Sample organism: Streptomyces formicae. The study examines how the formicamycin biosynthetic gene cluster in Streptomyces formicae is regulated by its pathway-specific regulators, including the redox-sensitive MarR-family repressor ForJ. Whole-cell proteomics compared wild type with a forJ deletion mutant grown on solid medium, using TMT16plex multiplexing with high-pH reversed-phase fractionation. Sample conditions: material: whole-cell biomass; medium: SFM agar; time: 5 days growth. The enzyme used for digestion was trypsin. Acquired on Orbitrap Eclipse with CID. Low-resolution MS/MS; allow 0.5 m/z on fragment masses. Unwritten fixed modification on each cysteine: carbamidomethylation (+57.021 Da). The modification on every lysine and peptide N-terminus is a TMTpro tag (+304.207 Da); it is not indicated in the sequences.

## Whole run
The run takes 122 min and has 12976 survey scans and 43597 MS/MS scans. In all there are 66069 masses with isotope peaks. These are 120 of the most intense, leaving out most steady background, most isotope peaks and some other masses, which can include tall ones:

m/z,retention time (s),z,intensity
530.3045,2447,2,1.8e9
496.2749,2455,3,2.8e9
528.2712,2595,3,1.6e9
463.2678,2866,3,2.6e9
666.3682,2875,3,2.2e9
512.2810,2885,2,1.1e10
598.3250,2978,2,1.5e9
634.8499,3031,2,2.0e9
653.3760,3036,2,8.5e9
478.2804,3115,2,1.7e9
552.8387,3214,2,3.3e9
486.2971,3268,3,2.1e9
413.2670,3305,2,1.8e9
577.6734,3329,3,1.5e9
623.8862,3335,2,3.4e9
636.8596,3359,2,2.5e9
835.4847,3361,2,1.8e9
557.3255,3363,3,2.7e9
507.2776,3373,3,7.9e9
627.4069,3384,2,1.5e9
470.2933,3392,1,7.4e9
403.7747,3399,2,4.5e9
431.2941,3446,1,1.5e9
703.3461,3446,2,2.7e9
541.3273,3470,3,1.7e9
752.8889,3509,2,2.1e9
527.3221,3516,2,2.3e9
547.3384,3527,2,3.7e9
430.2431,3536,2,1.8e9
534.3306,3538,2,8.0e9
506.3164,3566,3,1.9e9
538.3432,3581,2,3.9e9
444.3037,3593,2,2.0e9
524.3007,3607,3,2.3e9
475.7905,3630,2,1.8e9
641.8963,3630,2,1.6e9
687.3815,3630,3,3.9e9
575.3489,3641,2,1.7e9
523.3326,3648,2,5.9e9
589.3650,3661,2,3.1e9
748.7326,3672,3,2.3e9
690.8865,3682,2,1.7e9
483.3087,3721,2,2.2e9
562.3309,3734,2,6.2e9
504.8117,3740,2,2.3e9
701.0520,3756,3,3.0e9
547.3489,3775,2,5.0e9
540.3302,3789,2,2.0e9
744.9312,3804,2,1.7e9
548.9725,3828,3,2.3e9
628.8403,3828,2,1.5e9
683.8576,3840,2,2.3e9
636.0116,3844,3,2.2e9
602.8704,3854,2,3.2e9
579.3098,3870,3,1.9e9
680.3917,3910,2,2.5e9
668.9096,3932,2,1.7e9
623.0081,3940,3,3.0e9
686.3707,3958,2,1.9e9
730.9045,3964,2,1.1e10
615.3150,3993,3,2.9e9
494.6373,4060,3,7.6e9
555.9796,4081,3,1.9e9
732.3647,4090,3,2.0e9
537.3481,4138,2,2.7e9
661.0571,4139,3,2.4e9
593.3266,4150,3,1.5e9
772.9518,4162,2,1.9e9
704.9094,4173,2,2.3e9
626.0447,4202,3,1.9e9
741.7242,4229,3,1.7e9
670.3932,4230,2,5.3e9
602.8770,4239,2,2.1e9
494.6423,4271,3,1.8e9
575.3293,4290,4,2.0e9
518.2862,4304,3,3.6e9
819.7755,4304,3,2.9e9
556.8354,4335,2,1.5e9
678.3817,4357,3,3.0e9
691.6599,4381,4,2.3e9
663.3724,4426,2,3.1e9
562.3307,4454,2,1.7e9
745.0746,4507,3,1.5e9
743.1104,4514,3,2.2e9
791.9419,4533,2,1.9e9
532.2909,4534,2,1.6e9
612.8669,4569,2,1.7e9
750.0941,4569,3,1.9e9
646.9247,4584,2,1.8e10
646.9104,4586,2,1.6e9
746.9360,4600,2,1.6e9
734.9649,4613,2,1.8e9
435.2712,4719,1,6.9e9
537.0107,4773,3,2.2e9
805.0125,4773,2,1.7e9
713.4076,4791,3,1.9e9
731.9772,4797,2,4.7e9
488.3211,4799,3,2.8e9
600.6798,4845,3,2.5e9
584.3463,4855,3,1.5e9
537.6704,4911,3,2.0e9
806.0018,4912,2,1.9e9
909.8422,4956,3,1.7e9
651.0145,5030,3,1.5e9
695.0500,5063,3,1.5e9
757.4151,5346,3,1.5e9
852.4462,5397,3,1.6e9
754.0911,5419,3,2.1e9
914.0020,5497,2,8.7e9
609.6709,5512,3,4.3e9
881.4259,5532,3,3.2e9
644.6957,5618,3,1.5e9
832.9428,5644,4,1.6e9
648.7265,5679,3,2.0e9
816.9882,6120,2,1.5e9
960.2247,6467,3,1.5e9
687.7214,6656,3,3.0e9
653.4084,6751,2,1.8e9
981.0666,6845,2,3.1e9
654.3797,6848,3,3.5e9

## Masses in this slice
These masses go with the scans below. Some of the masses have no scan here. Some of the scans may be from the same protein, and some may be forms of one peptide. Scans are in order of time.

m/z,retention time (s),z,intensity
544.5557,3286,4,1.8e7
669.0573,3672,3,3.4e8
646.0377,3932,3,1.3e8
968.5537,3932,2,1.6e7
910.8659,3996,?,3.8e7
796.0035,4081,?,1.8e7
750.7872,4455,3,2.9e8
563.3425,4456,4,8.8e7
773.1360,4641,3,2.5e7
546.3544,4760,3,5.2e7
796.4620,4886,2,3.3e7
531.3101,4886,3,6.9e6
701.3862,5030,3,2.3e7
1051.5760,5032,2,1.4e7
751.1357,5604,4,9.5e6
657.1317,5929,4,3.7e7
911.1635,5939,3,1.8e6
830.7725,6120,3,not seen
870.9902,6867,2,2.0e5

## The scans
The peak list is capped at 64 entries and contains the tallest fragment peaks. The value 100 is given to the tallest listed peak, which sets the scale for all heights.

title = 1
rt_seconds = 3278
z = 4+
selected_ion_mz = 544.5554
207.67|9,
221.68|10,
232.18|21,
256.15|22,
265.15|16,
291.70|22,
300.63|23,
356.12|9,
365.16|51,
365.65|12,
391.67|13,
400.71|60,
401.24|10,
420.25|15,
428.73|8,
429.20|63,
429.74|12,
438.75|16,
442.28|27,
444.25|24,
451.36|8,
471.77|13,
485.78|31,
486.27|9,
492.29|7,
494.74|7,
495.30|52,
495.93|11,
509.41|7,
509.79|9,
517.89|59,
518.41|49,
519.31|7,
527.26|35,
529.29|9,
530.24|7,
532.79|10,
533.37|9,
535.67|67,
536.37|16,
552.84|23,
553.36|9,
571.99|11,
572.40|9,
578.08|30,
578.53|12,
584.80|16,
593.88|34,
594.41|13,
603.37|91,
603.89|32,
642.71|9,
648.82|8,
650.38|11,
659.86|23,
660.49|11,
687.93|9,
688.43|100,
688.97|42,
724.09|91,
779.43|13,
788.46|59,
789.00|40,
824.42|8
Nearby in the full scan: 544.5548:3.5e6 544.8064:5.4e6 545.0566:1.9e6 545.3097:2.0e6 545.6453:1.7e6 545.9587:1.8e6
Top hit: HSAEAGLTDLKPDGR (prob. 0.99)
From: Regulator of the mannose operon, ManO (KY5_3191c, A0A291Q942)
What each peak is: y10(2+) at 688.43 | y11(2+) at 724.09 | y8(2+) at 603.37 | b6(2+) at 429.20 | b5(2+) at 400.71 | y12(2+) at 788.46 | y6(2+) at 495.30 | b4(2+) at 365.16 | b9(2+) at 593.88 | b7(2+) at 485.78 | b1 at 442.28 | y4 at 444.25 | y7(2+) at 552.84 | y9(2+) at 659.86 | b3(2+) at 300.63 | y2 at 232.18 | b8(2+) at 536.37 | b2(2+) at 265.15 | b10(2+) at 650.38 | b1(2+) at 221.68 | b2 at 529.29 | b13(3+) at 648.82

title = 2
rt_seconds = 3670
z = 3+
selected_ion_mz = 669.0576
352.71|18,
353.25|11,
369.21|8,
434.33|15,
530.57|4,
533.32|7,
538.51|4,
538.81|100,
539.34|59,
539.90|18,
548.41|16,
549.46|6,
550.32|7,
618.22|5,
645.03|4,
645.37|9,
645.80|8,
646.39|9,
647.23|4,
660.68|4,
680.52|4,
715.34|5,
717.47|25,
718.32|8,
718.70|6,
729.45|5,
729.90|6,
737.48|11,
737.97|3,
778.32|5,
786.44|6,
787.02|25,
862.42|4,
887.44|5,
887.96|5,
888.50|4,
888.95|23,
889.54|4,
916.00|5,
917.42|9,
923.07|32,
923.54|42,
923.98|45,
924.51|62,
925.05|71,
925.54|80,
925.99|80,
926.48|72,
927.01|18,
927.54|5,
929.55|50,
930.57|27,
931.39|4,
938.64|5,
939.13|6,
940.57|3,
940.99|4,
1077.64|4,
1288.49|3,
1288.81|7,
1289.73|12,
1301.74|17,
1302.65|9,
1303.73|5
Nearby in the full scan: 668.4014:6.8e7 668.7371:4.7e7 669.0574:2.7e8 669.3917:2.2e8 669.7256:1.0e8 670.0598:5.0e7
Top hit: EVLAPDGSLDRPK (prob. 0.99)
From: Dephospho-CoA kinase (coaE, A0A291Q662)
What each peak is: y7(2+) at 538.81 | b6 at 929.55 | b6 13C at 930.57 | b4 at 717.47 | y3(2+) at 352.71 | b10 at 1301.74 | y2 at 548.41 | b1 at 434.33 | b3 at 646.39 | b10 13C at 1302.65 | b4 13C at 718.32 | y9 at 1288.81 | b2 at 533.32 | y2 13C at 549.46 | b11(2+) at 729.45 | y9(2+) at 645.03 | y10(2+) at 680.52 | b3 13C at 647.23

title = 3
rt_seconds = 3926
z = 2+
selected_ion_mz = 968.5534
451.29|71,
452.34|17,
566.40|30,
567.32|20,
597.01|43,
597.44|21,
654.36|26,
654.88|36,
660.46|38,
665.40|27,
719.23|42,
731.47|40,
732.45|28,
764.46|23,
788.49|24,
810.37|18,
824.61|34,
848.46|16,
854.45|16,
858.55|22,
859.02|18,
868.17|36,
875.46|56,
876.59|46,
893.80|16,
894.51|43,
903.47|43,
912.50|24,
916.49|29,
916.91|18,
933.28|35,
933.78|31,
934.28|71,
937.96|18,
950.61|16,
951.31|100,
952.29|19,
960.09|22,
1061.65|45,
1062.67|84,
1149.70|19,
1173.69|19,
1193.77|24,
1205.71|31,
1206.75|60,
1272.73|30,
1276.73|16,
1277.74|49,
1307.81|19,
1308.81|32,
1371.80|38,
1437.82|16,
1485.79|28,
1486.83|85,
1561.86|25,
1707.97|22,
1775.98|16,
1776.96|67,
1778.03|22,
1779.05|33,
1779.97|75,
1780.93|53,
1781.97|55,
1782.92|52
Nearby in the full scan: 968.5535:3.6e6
Top hit: ANGLAGSPAEVVDK (prob. 0.99)
From: LLM class F420-dependent oxidoreductase (J4032_10225, A0ABY3WMY8)
What each peak is: y1 at 451.29 | b7 at 875.46 | y7 at 1061.65 | b5 at 731.47 | b4 at 660.46 | y9 at 1205.71 | y2 at 566.40 | b13 at 1485.79 | y3 at 665.40 | b6 at 788.49 | y4 at 764.46 | b7-NH3 at 858.55 | y1 13C at 452.34 | y10 at 1276.73

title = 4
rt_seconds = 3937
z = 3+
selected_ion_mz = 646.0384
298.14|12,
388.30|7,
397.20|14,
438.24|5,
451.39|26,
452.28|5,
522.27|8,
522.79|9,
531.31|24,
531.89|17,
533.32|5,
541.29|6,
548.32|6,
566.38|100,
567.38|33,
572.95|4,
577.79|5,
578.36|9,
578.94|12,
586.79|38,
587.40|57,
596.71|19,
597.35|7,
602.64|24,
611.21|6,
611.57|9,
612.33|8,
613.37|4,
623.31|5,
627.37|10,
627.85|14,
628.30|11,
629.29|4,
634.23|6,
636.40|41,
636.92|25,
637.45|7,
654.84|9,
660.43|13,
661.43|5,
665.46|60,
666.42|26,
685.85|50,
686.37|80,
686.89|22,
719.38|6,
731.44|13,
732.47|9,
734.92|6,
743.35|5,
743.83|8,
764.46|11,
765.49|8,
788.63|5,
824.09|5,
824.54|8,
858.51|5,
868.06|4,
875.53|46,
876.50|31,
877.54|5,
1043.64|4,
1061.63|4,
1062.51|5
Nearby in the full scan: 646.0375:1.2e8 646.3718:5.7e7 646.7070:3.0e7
The same neutral mass as scan 3, at another charge and at about the same time. Shared peaks include scan 3's b5, b6, b7, y1, y2, y3, y4 and y7.
Top hit: ANGLAGSPAEVVDK (prob. 0.99)
From: LLM class F420-dependent oxidoreductase (J4032_10225, A0ABY3WMY8)
What each peak is: y2 at 566.38 | b12(2+) at 686.37 | y3 at 665.46 | b7 at 875.53 | b11(2+) at 636.40 | b10(2+) at 586.79 | y2 13C at 567.38 | b7 13C at 876.50 | y1 at 451.39 | y3 13C at 666.42 | y7(2+) at 531.31 | b5 at 731.44 | b4 at 660.43 | y4 at 764.46 | b11-H2O(2+) at 627.37 | b9(2+) at 522.27 | y2-H2O at 548.32 | y1 13C at 452.28 | b4 13C at 661.43 | b6 at 788.63 | b7-NH3 at 858.51 | b10-H2O(2+) at 577.79 | b9 at 1043.64 | y7 at 1061.63

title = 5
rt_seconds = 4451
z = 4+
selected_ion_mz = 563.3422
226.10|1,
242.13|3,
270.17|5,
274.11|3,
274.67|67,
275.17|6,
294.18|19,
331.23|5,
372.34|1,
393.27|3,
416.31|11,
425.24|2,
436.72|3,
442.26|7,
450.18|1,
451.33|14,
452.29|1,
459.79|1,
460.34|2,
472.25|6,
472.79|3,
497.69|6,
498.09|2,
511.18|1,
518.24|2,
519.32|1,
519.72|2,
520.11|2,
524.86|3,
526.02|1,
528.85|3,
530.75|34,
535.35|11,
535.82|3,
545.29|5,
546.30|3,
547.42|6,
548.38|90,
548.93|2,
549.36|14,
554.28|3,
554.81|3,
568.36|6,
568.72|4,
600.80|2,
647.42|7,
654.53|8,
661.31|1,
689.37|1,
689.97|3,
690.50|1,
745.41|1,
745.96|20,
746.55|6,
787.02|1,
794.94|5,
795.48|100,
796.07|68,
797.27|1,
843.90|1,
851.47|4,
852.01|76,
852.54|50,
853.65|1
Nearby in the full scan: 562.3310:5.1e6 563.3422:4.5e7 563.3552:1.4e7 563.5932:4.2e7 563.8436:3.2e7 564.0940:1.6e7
Top hit: DINPQAPTHVLVIPK (prob. 0.99)
From: Histidine triad nucleotide-binding protein (J4032_29730, A0ABY3WR12)
What each peak is: b12(2+) at 795.48 | y2 at 548.38 | b13(2+) at 852.01 | y2(2+) at 274.67 | b11(2+) at 745.96 | y1 at 451.33 | y12(3+) at 535.35 | y9(2+) at 654.53 | b3 at 647.42 | y1 13C at 452.29

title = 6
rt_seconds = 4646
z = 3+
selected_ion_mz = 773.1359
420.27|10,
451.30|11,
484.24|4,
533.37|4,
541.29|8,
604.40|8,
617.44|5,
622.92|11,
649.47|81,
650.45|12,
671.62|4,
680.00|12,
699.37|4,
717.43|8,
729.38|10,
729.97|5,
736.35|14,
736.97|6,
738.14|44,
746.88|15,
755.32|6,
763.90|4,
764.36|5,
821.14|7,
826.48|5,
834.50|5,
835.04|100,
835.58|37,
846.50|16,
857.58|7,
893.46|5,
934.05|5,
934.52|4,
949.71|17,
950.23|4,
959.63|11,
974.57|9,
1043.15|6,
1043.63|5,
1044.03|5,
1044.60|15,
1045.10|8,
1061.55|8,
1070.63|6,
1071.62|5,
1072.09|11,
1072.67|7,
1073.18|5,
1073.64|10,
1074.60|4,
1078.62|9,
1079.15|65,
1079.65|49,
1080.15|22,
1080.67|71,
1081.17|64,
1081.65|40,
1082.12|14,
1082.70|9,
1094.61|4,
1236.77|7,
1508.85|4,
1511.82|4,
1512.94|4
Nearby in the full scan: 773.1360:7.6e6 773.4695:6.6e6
Top hit: unassigned

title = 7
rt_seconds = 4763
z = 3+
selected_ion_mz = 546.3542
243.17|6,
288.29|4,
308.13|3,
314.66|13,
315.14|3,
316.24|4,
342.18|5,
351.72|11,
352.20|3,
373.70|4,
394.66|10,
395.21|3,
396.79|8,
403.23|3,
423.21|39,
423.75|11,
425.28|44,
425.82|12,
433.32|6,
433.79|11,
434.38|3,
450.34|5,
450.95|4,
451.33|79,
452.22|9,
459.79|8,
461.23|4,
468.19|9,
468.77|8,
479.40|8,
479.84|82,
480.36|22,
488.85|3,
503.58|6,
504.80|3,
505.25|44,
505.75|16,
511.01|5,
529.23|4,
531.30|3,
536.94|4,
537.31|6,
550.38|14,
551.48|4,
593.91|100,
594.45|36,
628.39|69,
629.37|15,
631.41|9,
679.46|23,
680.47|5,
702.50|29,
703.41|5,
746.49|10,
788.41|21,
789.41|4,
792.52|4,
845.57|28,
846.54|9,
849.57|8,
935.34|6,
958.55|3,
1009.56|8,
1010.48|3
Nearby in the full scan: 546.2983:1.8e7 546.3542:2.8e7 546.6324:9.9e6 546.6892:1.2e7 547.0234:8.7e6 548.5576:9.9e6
Top hit: IVTGAVIEVK (prob. 0.85)
From: Putative DNA polymerase III epsilon subunit (KY5_6315, A0A291QIQ6)
What each peak is: b9(2+) at 593.91 | b7(2+) at 479.84 | y1 at 451.33 | b6(2+) at 423.21 | b6 at 845.57 | y3 at 679.46 | y2 at 550.38 | b5 at 746.49 | b6 13C at 846.54 | y1 13C at 452.22 | y4(2+) at 396.79 | y1-H2O at 433.32 | y3 13C at 680.47 | y4 at 792.52 | y2 13C at 551.48 | b7 at 958.55

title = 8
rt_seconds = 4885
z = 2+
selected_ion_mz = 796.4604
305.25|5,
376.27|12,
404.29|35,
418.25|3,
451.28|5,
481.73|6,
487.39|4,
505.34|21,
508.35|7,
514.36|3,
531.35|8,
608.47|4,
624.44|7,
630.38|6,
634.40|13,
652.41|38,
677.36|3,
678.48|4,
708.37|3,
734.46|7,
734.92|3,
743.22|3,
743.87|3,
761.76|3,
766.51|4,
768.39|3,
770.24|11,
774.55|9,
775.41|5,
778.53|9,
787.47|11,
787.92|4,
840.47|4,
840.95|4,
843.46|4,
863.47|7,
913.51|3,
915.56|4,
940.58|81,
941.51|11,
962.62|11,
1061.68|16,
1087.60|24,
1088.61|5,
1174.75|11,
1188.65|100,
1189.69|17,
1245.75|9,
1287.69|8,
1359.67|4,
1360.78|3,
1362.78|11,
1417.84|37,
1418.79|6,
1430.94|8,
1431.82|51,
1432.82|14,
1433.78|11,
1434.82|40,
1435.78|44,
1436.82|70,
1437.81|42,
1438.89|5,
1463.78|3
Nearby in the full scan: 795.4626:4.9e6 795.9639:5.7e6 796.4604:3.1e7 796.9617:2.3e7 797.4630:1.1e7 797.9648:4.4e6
Top hit: VTFPGGVVLAGDR (prob. 0.99)
From: Proteasome subunit beta (prcB, A0A291Q4S4)
What each peak is: y12 at 1188.65 | y10 at 940.58 | b3 at 652.41 | b12 at 1417.84 | b1 at 404.29 | y11 at 1087.60 | b2 at 505.34 | y12 13C at 1189.69 | b8 at 1061.68 | b3-H2O at 634.40 | a1 at 376.27 | p-H2O(2+) at 787.47 | b7 at 962.62 | y10 13C at 941.51 | b9 at 1174.75 | a5 at 778.53 | b10 at 1245.75 | y5 at 531.35 | a3 at 624.44 | b6 at 863.47 | b12 13C at 1418.79 | y6 at 630.38 | y11 13C at 1088.61 | y9 at 843.46 | b2-H2O at 487.39 | y4 at 418.25 | y5-NH3 at 514.36 | y8-H2O at 768.39

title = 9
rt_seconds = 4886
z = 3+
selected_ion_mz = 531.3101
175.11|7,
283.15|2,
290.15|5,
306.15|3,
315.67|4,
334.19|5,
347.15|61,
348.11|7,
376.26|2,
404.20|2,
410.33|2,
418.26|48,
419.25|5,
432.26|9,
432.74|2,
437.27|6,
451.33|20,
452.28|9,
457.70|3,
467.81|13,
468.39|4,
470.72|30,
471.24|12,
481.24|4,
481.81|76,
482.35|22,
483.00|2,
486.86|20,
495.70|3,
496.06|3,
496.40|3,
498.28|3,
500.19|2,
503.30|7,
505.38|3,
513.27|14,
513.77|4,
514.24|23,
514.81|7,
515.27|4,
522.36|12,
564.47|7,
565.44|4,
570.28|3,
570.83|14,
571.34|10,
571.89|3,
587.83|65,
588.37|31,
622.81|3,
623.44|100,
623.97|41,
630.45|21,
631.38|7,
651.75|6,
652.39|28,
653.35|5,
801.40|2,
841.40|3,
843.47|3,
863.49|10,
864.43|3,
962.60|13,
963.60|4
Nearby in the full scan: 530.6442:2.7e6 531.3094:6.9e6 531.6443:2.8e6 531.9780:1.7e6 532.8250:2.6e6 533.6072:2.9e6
The same neutral mass as scan 8, at another charge and at about the same time. The peaks in common include scan 8's b1, b2, b3, b6, b7, y4, y6 and y9.
Top hit: VTFPGGVVLAGDR (prob. 0.99)
From: Proteasome subunit beta (prcB, A0A291Q4S4)
What each peak is: b10(2+) at 623.44 | b7(2+) at 481.81 | b9(2+) at 587.83 | y3 at 347.15 | y4 at 418.26 | y10(2+) at 470.72 | b3 at 652.39 | y5-NH3 at 514.24 | y6 at 630.45 | y5-H2O at 513.27 | b7 at 962.60 | b8-H2O(2+) at 522.36 | b6 at 863.49 | b6(2+) at 432.26 | y6 13C at 631.38 | y1 at 175.11 | y2 at 290.15 | b3 13C at 653.35 | y4 13C at 419.25 | b7 13C at 963.60 | y6(2+) at 315.67 | b6 13C at 864.43 | b2 at 505.38 | y9 at 843.47 | b1 at 404.20 | a1 at 376.26

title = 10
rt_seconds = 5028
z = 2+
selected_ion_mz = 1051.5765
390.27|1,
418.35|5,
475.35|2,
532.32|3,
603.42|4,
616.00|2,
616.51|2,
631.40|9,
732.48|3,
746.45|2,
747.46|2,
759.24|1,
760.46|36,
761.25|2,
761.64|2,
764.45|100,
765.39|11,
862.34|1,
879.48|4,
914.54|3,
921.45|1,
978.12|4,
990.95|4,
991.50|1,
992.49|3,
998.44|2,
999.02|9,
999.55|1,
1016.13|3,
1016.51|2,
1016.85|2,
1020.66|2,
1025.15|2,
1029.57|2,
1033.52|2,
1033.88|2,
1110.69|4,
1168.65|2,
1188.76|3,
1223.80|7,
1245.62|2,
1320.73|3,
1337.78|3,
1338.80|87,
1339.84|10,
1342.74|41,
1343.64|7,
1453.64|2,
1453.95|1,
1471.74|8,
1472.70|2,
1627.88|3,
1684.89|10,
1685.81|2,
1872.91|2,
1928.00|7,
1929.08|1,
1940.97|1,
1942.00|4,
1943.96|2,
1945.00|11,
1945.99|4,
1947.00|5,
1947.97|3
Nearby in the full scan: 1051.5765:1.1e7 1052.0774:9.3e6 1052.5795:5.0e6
Top hit: LGGVEPGPVIDPYTIDR (prob. 0.99)
From: Putative DNA polymerase III epsilon subunit (KY5_6315, A0A291QIQ6)
What each peak is: y6 at 764.45 | b11 at 1338.80 | y12 at 1342.74 | b5 at 760.46 | y6 13C at 765.39 | y16 at 1684.89 | b11 13C at 1339.84 | b4 at 631.40 | y13 at 1471.74 | y12 13C at 1343.64 | b10 at 1223.80 | b16 at 1928.00 | b1 at 418.35 | y7 at 879.48 | a4 at 603.42 | b9 at 1110.69 | b7 at 914.54 | b3 at 532.32 | a5 at 732.48 | y15 at 1627.88 | y10 at 1188.76 | b11-H2O at 1320.73 | y8 at 992.49 | y13-H2O at 1453.64 | y11 at 1245.62 | b2 at 475.35 | y6-H2O at 746.45 | y16 13C at 1685.81 | y13 13C at 1472.70 | b16 13C at 1929.08

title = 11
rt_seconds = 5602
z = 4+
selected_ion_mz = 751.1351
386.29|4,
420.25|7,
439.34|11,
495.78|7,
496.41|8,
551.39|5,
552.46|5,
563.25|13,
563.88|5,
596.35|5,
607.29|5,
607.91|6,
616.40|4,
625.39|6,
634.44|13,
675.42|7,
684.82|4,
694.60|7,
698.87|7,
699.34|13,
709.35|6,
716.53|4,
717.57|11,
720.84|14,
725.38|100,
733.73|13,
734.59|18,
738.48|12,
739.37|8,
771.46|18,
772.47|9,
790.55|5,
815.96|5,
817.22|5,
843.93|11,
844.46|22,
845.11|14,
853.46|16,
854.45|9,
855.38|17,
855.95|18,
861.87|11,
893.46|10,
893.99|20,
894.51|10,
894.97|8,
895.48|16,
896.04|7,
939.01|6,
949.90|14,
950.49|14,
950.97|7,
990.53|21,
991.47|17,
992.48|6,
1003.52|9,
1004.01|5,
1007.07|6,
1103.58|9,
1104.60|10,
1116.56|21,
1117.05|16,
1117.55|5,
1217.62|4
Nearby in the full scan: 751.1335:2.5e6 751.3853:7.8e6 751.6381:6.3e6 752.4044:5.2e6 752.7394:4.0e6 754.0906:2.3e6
Top hit: DLTHPEESPGVYGVILHDIADTYR (prob. 0.99)
From: ATP/GTP-binding protein (KY5_4625, A0A291QDW4)
What each peak is: y8 at 990.53 | b4 at 771.46 | y8 13C at 991.47 | y7 at 853.46 | b15(2+) at 950.49 | b3 at 634.44 | y6 at 738.48 | b13(2+) at 843.93 | y3 at 439.34 | b14(2+) at 893.46 | y7 13C at 854.45 | b4 13C at 772.47 | y9 at 1103.58 | b1 at 420.25 | y8(2+) at 495.78 | y5 at 625.39 | b7(2+) at 563.88 | b4(2+) at 386.29 | b3-H2O at 616.40

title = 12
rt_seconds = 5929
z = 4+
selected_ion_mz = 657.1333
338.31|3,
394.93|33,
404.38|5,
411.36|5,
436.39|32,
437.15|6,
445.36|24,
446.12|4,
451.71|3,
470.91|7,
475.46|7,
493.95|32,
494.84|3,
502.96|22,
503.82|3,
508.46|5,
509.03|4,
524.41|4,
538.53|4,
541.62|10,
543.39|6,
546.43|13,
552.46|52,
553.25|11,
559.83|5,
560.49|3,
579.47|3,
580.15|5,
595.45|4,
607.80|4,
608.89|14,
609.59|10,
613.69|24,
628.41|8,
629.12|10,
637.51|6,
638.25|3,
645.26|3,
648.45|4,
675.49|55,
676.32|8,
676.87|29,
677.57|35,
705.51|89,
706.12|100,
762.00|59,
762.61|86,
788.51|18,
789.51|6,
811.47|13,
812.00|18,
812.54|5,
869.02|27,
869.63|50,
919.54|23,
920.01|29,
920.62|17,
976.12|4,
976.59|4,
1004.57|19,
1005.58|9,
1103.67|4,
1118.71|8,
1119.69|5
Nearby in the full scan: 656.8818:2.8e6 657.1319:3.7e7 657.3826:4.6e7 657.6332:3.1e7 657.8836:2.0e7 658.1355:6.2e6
Top hit: VAAELTDVLGPHPLLAEALHVR (prob. 0.99)
From: Putative secreted protein (KY5_0969, A0A291Q3B4)
What each peak is: y13(2+) at 705.51 | y14(2+) at 762.00 | b4 at 675.49 | b8(2+) at 552.46 | b5(2+) at 394.93 | y12(2+) or b11-H2O(2+) at 676.87 | y17(2+) at 920.01 | y16(2+) at 869.02 | y17(3+) at 613.69 | b7 at 1004.57 | b5 at 788.51 | b9(2+) at 608.89 | b3 at 546.43 | y15(2+) at 811.47 | y15(3+) at 541.62 | b7 13C at 1005.58 | b4 13C at 676.32 | y10 at 1118.71 | y11(2+) at 628.41 | b2 at 475.46 | b5 13C at 789.51 | y10 13C at 1119.69 | b1 at 404.38 | y3 at 411.36 | y10(2+) at 559.83 | y5 at 595.45 | y4 at 524.41 | y18(2+) at 976.12 | b8 at 1103.67

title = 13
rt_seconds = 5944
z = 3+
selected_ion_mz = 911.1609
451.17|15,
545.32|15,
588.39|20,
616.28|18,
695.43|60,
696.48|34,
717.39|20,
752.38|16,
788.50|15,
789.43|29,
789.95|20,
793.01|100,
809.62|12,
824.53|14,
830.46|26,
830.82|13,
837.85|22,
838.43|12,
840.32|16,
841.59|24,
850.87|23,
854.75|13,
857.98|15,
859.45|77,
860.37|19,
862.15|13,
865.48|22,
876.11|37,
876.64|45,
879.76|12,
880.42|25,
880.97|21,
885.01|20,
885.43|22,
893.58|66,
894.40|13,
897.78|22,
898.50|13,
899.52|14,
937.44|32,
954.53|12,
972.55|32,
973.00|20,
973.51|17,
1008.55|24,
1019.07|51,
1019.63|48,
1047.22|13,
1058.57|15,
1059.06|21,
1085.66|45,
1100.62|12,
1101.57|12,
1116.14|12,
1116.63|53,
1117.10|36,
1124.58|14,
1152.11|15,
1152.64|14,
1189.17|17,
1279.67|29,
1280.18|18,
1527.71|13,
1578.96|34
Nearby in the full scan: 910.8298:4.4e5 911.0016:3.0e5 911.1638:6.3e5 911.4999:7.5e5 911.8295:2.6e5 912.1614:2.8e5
Top hit: LAVPVM(ox)AAALDEEGAIAATAEQLR as its M+1 isotope (prob. 0.90)
From: Putative secreted protein (KY5_0969, A0A291Q3B4)
What each peak is: y8 at 859.45 | y9 at 972.55 | b15(2+) at 880.42 | b3 at 588.39 | y6 at 717.39 | y8 13C at 860.37 | y5 at 616.28 | y4 at 545.32 | b19(2+) at 1058.57 | y7 at 788.50 | y11 at 1100.62 | y9-H2O at 954.53

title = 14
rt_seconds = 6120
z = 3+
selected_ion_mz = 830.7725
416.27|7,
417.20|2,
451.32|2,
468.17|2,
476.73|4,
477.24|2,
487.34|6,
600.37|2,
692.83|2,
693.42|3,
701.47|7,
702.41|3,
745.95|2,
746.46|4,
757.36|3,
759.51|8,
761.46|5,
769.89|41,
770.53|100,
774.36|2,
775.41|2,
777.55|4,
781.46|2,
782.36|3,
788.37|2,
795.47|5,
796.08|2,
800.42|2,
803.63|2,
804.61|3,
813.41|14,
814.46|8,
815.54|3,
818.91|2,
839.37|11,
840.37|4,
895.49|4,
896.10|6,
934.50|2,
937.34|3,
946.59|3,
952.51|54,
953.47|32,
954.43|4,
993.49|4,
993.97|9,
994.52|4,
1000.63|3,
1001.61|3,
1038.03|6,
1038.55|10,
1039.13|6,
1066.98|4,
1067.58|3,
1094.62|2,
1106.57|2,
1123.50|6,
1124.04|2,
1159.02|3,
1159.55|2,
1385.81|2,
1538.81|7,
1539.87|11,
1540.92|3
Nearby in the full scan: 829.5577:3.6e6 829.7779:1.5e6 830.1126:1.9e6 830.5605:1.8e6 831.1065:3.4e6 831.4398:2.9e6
Top hit: M(ox)GSADGLPGPTDAWITLAGLAR (prob. 0.90)
From: LLM class F420-dependent oxidoreductase (J4032_10225, A0ABY3WMY8)
What each peak is: b7 at 952.51 | y15(2+) at 769.89 | b7 13C at 953.47 | b6 at 839.37 | y4 at 416.27 | y7 at 701.47 | y15 at 1538.81 | y5 at 487.34 | b18(2+) at 1038.03 | b17-H2O(2+) at 993.49 | b6 13C at 840.37 | b15(2+) at 895.49 | y9 at 1000.63 | y7 13C at 702.41 | b5 at 782.36 | y6 at 600.37 | b13(2+) at 745.95 | y13(2+) at 692.83 | b7-H2O at 934.50 | b9 at 1106.57 | y4 13C at 417.20

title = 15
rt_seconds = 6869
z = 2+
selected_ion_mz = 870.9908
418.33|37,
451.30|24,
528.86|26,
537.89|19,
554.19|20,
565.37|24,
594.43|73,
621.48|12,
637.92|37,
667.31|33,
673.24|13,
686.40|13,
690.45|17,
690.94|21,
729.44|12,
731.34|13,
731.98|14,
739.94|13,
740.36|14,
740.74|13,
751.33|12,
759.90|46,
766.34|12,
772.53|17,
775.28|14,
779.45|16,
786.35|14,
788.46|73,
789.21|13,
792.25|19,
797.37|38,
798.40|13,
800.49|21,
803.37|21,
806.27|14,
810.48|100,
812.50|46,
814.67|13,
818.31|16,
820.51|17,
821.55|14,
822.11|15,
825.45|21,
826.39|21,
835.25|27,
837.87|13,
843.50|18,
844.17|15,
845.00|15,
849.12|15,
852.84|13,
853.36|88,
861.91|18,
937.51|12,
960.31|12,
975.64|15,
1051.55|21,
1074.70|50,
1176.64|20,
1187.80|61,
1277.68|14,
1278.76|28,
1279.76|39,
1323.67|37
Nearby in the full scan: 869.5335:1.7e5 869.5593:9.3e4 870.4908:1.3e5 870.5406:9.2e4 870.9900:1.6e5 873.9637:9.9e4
Top hit: IFPIVTVISDEGF (prob. 0.99)
From: Proteasome subunit beta (prcB, A0A291Q4S4)
What each peak is: b8 at 1187.80 | b7 at 1074.70 | b1 at 418.33 | y12 at 1323.67 | y6 at 667.31 | b2 at 565.37 | y11 at 1176.64 | y5 at 554.19 | p-H2O(2+) at 861.91 | b6 at 975.64 | y7 at 766.34

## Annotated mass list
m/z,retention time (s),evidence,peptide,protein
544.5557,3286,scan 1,HSAEAGLTDLKPDGR,"Regulator of the mannose operon, ManO (A0A291Q942)"
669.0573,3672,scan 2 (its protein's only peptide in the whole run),EVLAPDGSLDRPK,coaE (rests on one peptide)
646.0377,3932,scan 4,ANGLAGSPAEVVDK,LLM class F420-dependent oxidoreductase (A0ABY3WMY8)
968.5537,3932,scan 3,ANGLAGSPAEVVDK,LLM class F420-dependent oxidoreductase (A0ABY3WMY8)
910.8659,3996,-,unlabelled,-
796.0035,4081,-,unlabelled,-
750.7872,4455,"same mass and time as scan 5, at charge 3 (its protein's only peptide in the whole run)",DINPQAPTHVLVIPK,Histidine triad nucleotide-binding protein (A0ABY3WR12) (rests on one peptide)
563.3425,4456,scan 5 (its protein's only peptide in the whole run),DINPQAPTHVLVIPK,Histidine triad nucleotide-binding protein (A0ABY3WR12) (rests on one peptide)
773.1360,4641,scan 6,unlabelled,-
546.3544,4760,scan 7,IVTGAVIEVK,Putative DNA polymerase III epsilon subunit (A0A291QIQ6)
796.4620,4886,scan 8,VTFPGGVVLAGDR,prcB
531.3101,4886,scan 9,VTFPGGVVLAGDR,prcB
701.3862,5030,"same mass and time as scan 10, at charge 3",LGGVEPGPVIDPYTIDR,Putative DNA polymerase III epsilon subunit (A0A291QIQ6)
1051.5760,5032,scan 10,LGGVEPGPVIDPYTIDR,Putative DNA polymerase III epsilon subunit (A0A291QIQ6)
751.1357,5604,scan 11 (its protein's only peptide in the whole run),DLTHPEESPGVYGVILHDIADTYR,ATP/GTP-binding protein (A0A291QDW4) (rests on one peptide)
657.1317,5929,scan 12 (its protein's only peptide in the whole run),VAAELTDVLGPHPLLAEALHVR,Putative secreted protein (A0A291Q3B4) (rests on one peptide)
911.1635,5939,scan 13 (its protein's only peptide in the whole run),LAVPVM(ox)AAALDEEGAIAATAEQLR as its M+1 isotope,Putative secreted protein (A0A291Q3B4) (rests on one peptide)
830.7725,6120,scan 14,M(ox)GSADGLPGPTDAWITLAGLAR,LLM class F420-dependent oxidoreductase (A0ABY3WMY8)
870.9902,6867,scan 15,IFPIVTVISDEGF,prcB

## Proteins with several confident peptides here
- Scans 3, 4 and 14: 2 peptides of LLM class F420-dependent oxidoreductase (J4032_10225, A0ABY3WMY8). These scans cover residues 42-63 and 257-270 of its 307 residues.
- Scans 7 and 10: 2 peptides of Putative DNA polymerase III epsilon subunit (KY5_6315, A0A291QIQ6). These scans cover residues 25-34 and 123-139 of its 236 residues.
- Scans 8, 9 and 15: 2 peptides of Proteasome subunit beta (prcB, A0A291Q4S4). These scans cover residues 36-48 and 215-227 of its 258 residues.
- Scans 12 and 13: 2 peptides of Putative secreted protein (KY5_0969, A0A291Q3B4). These scans cover residues 138-159 and 208-231 of its 300 residues.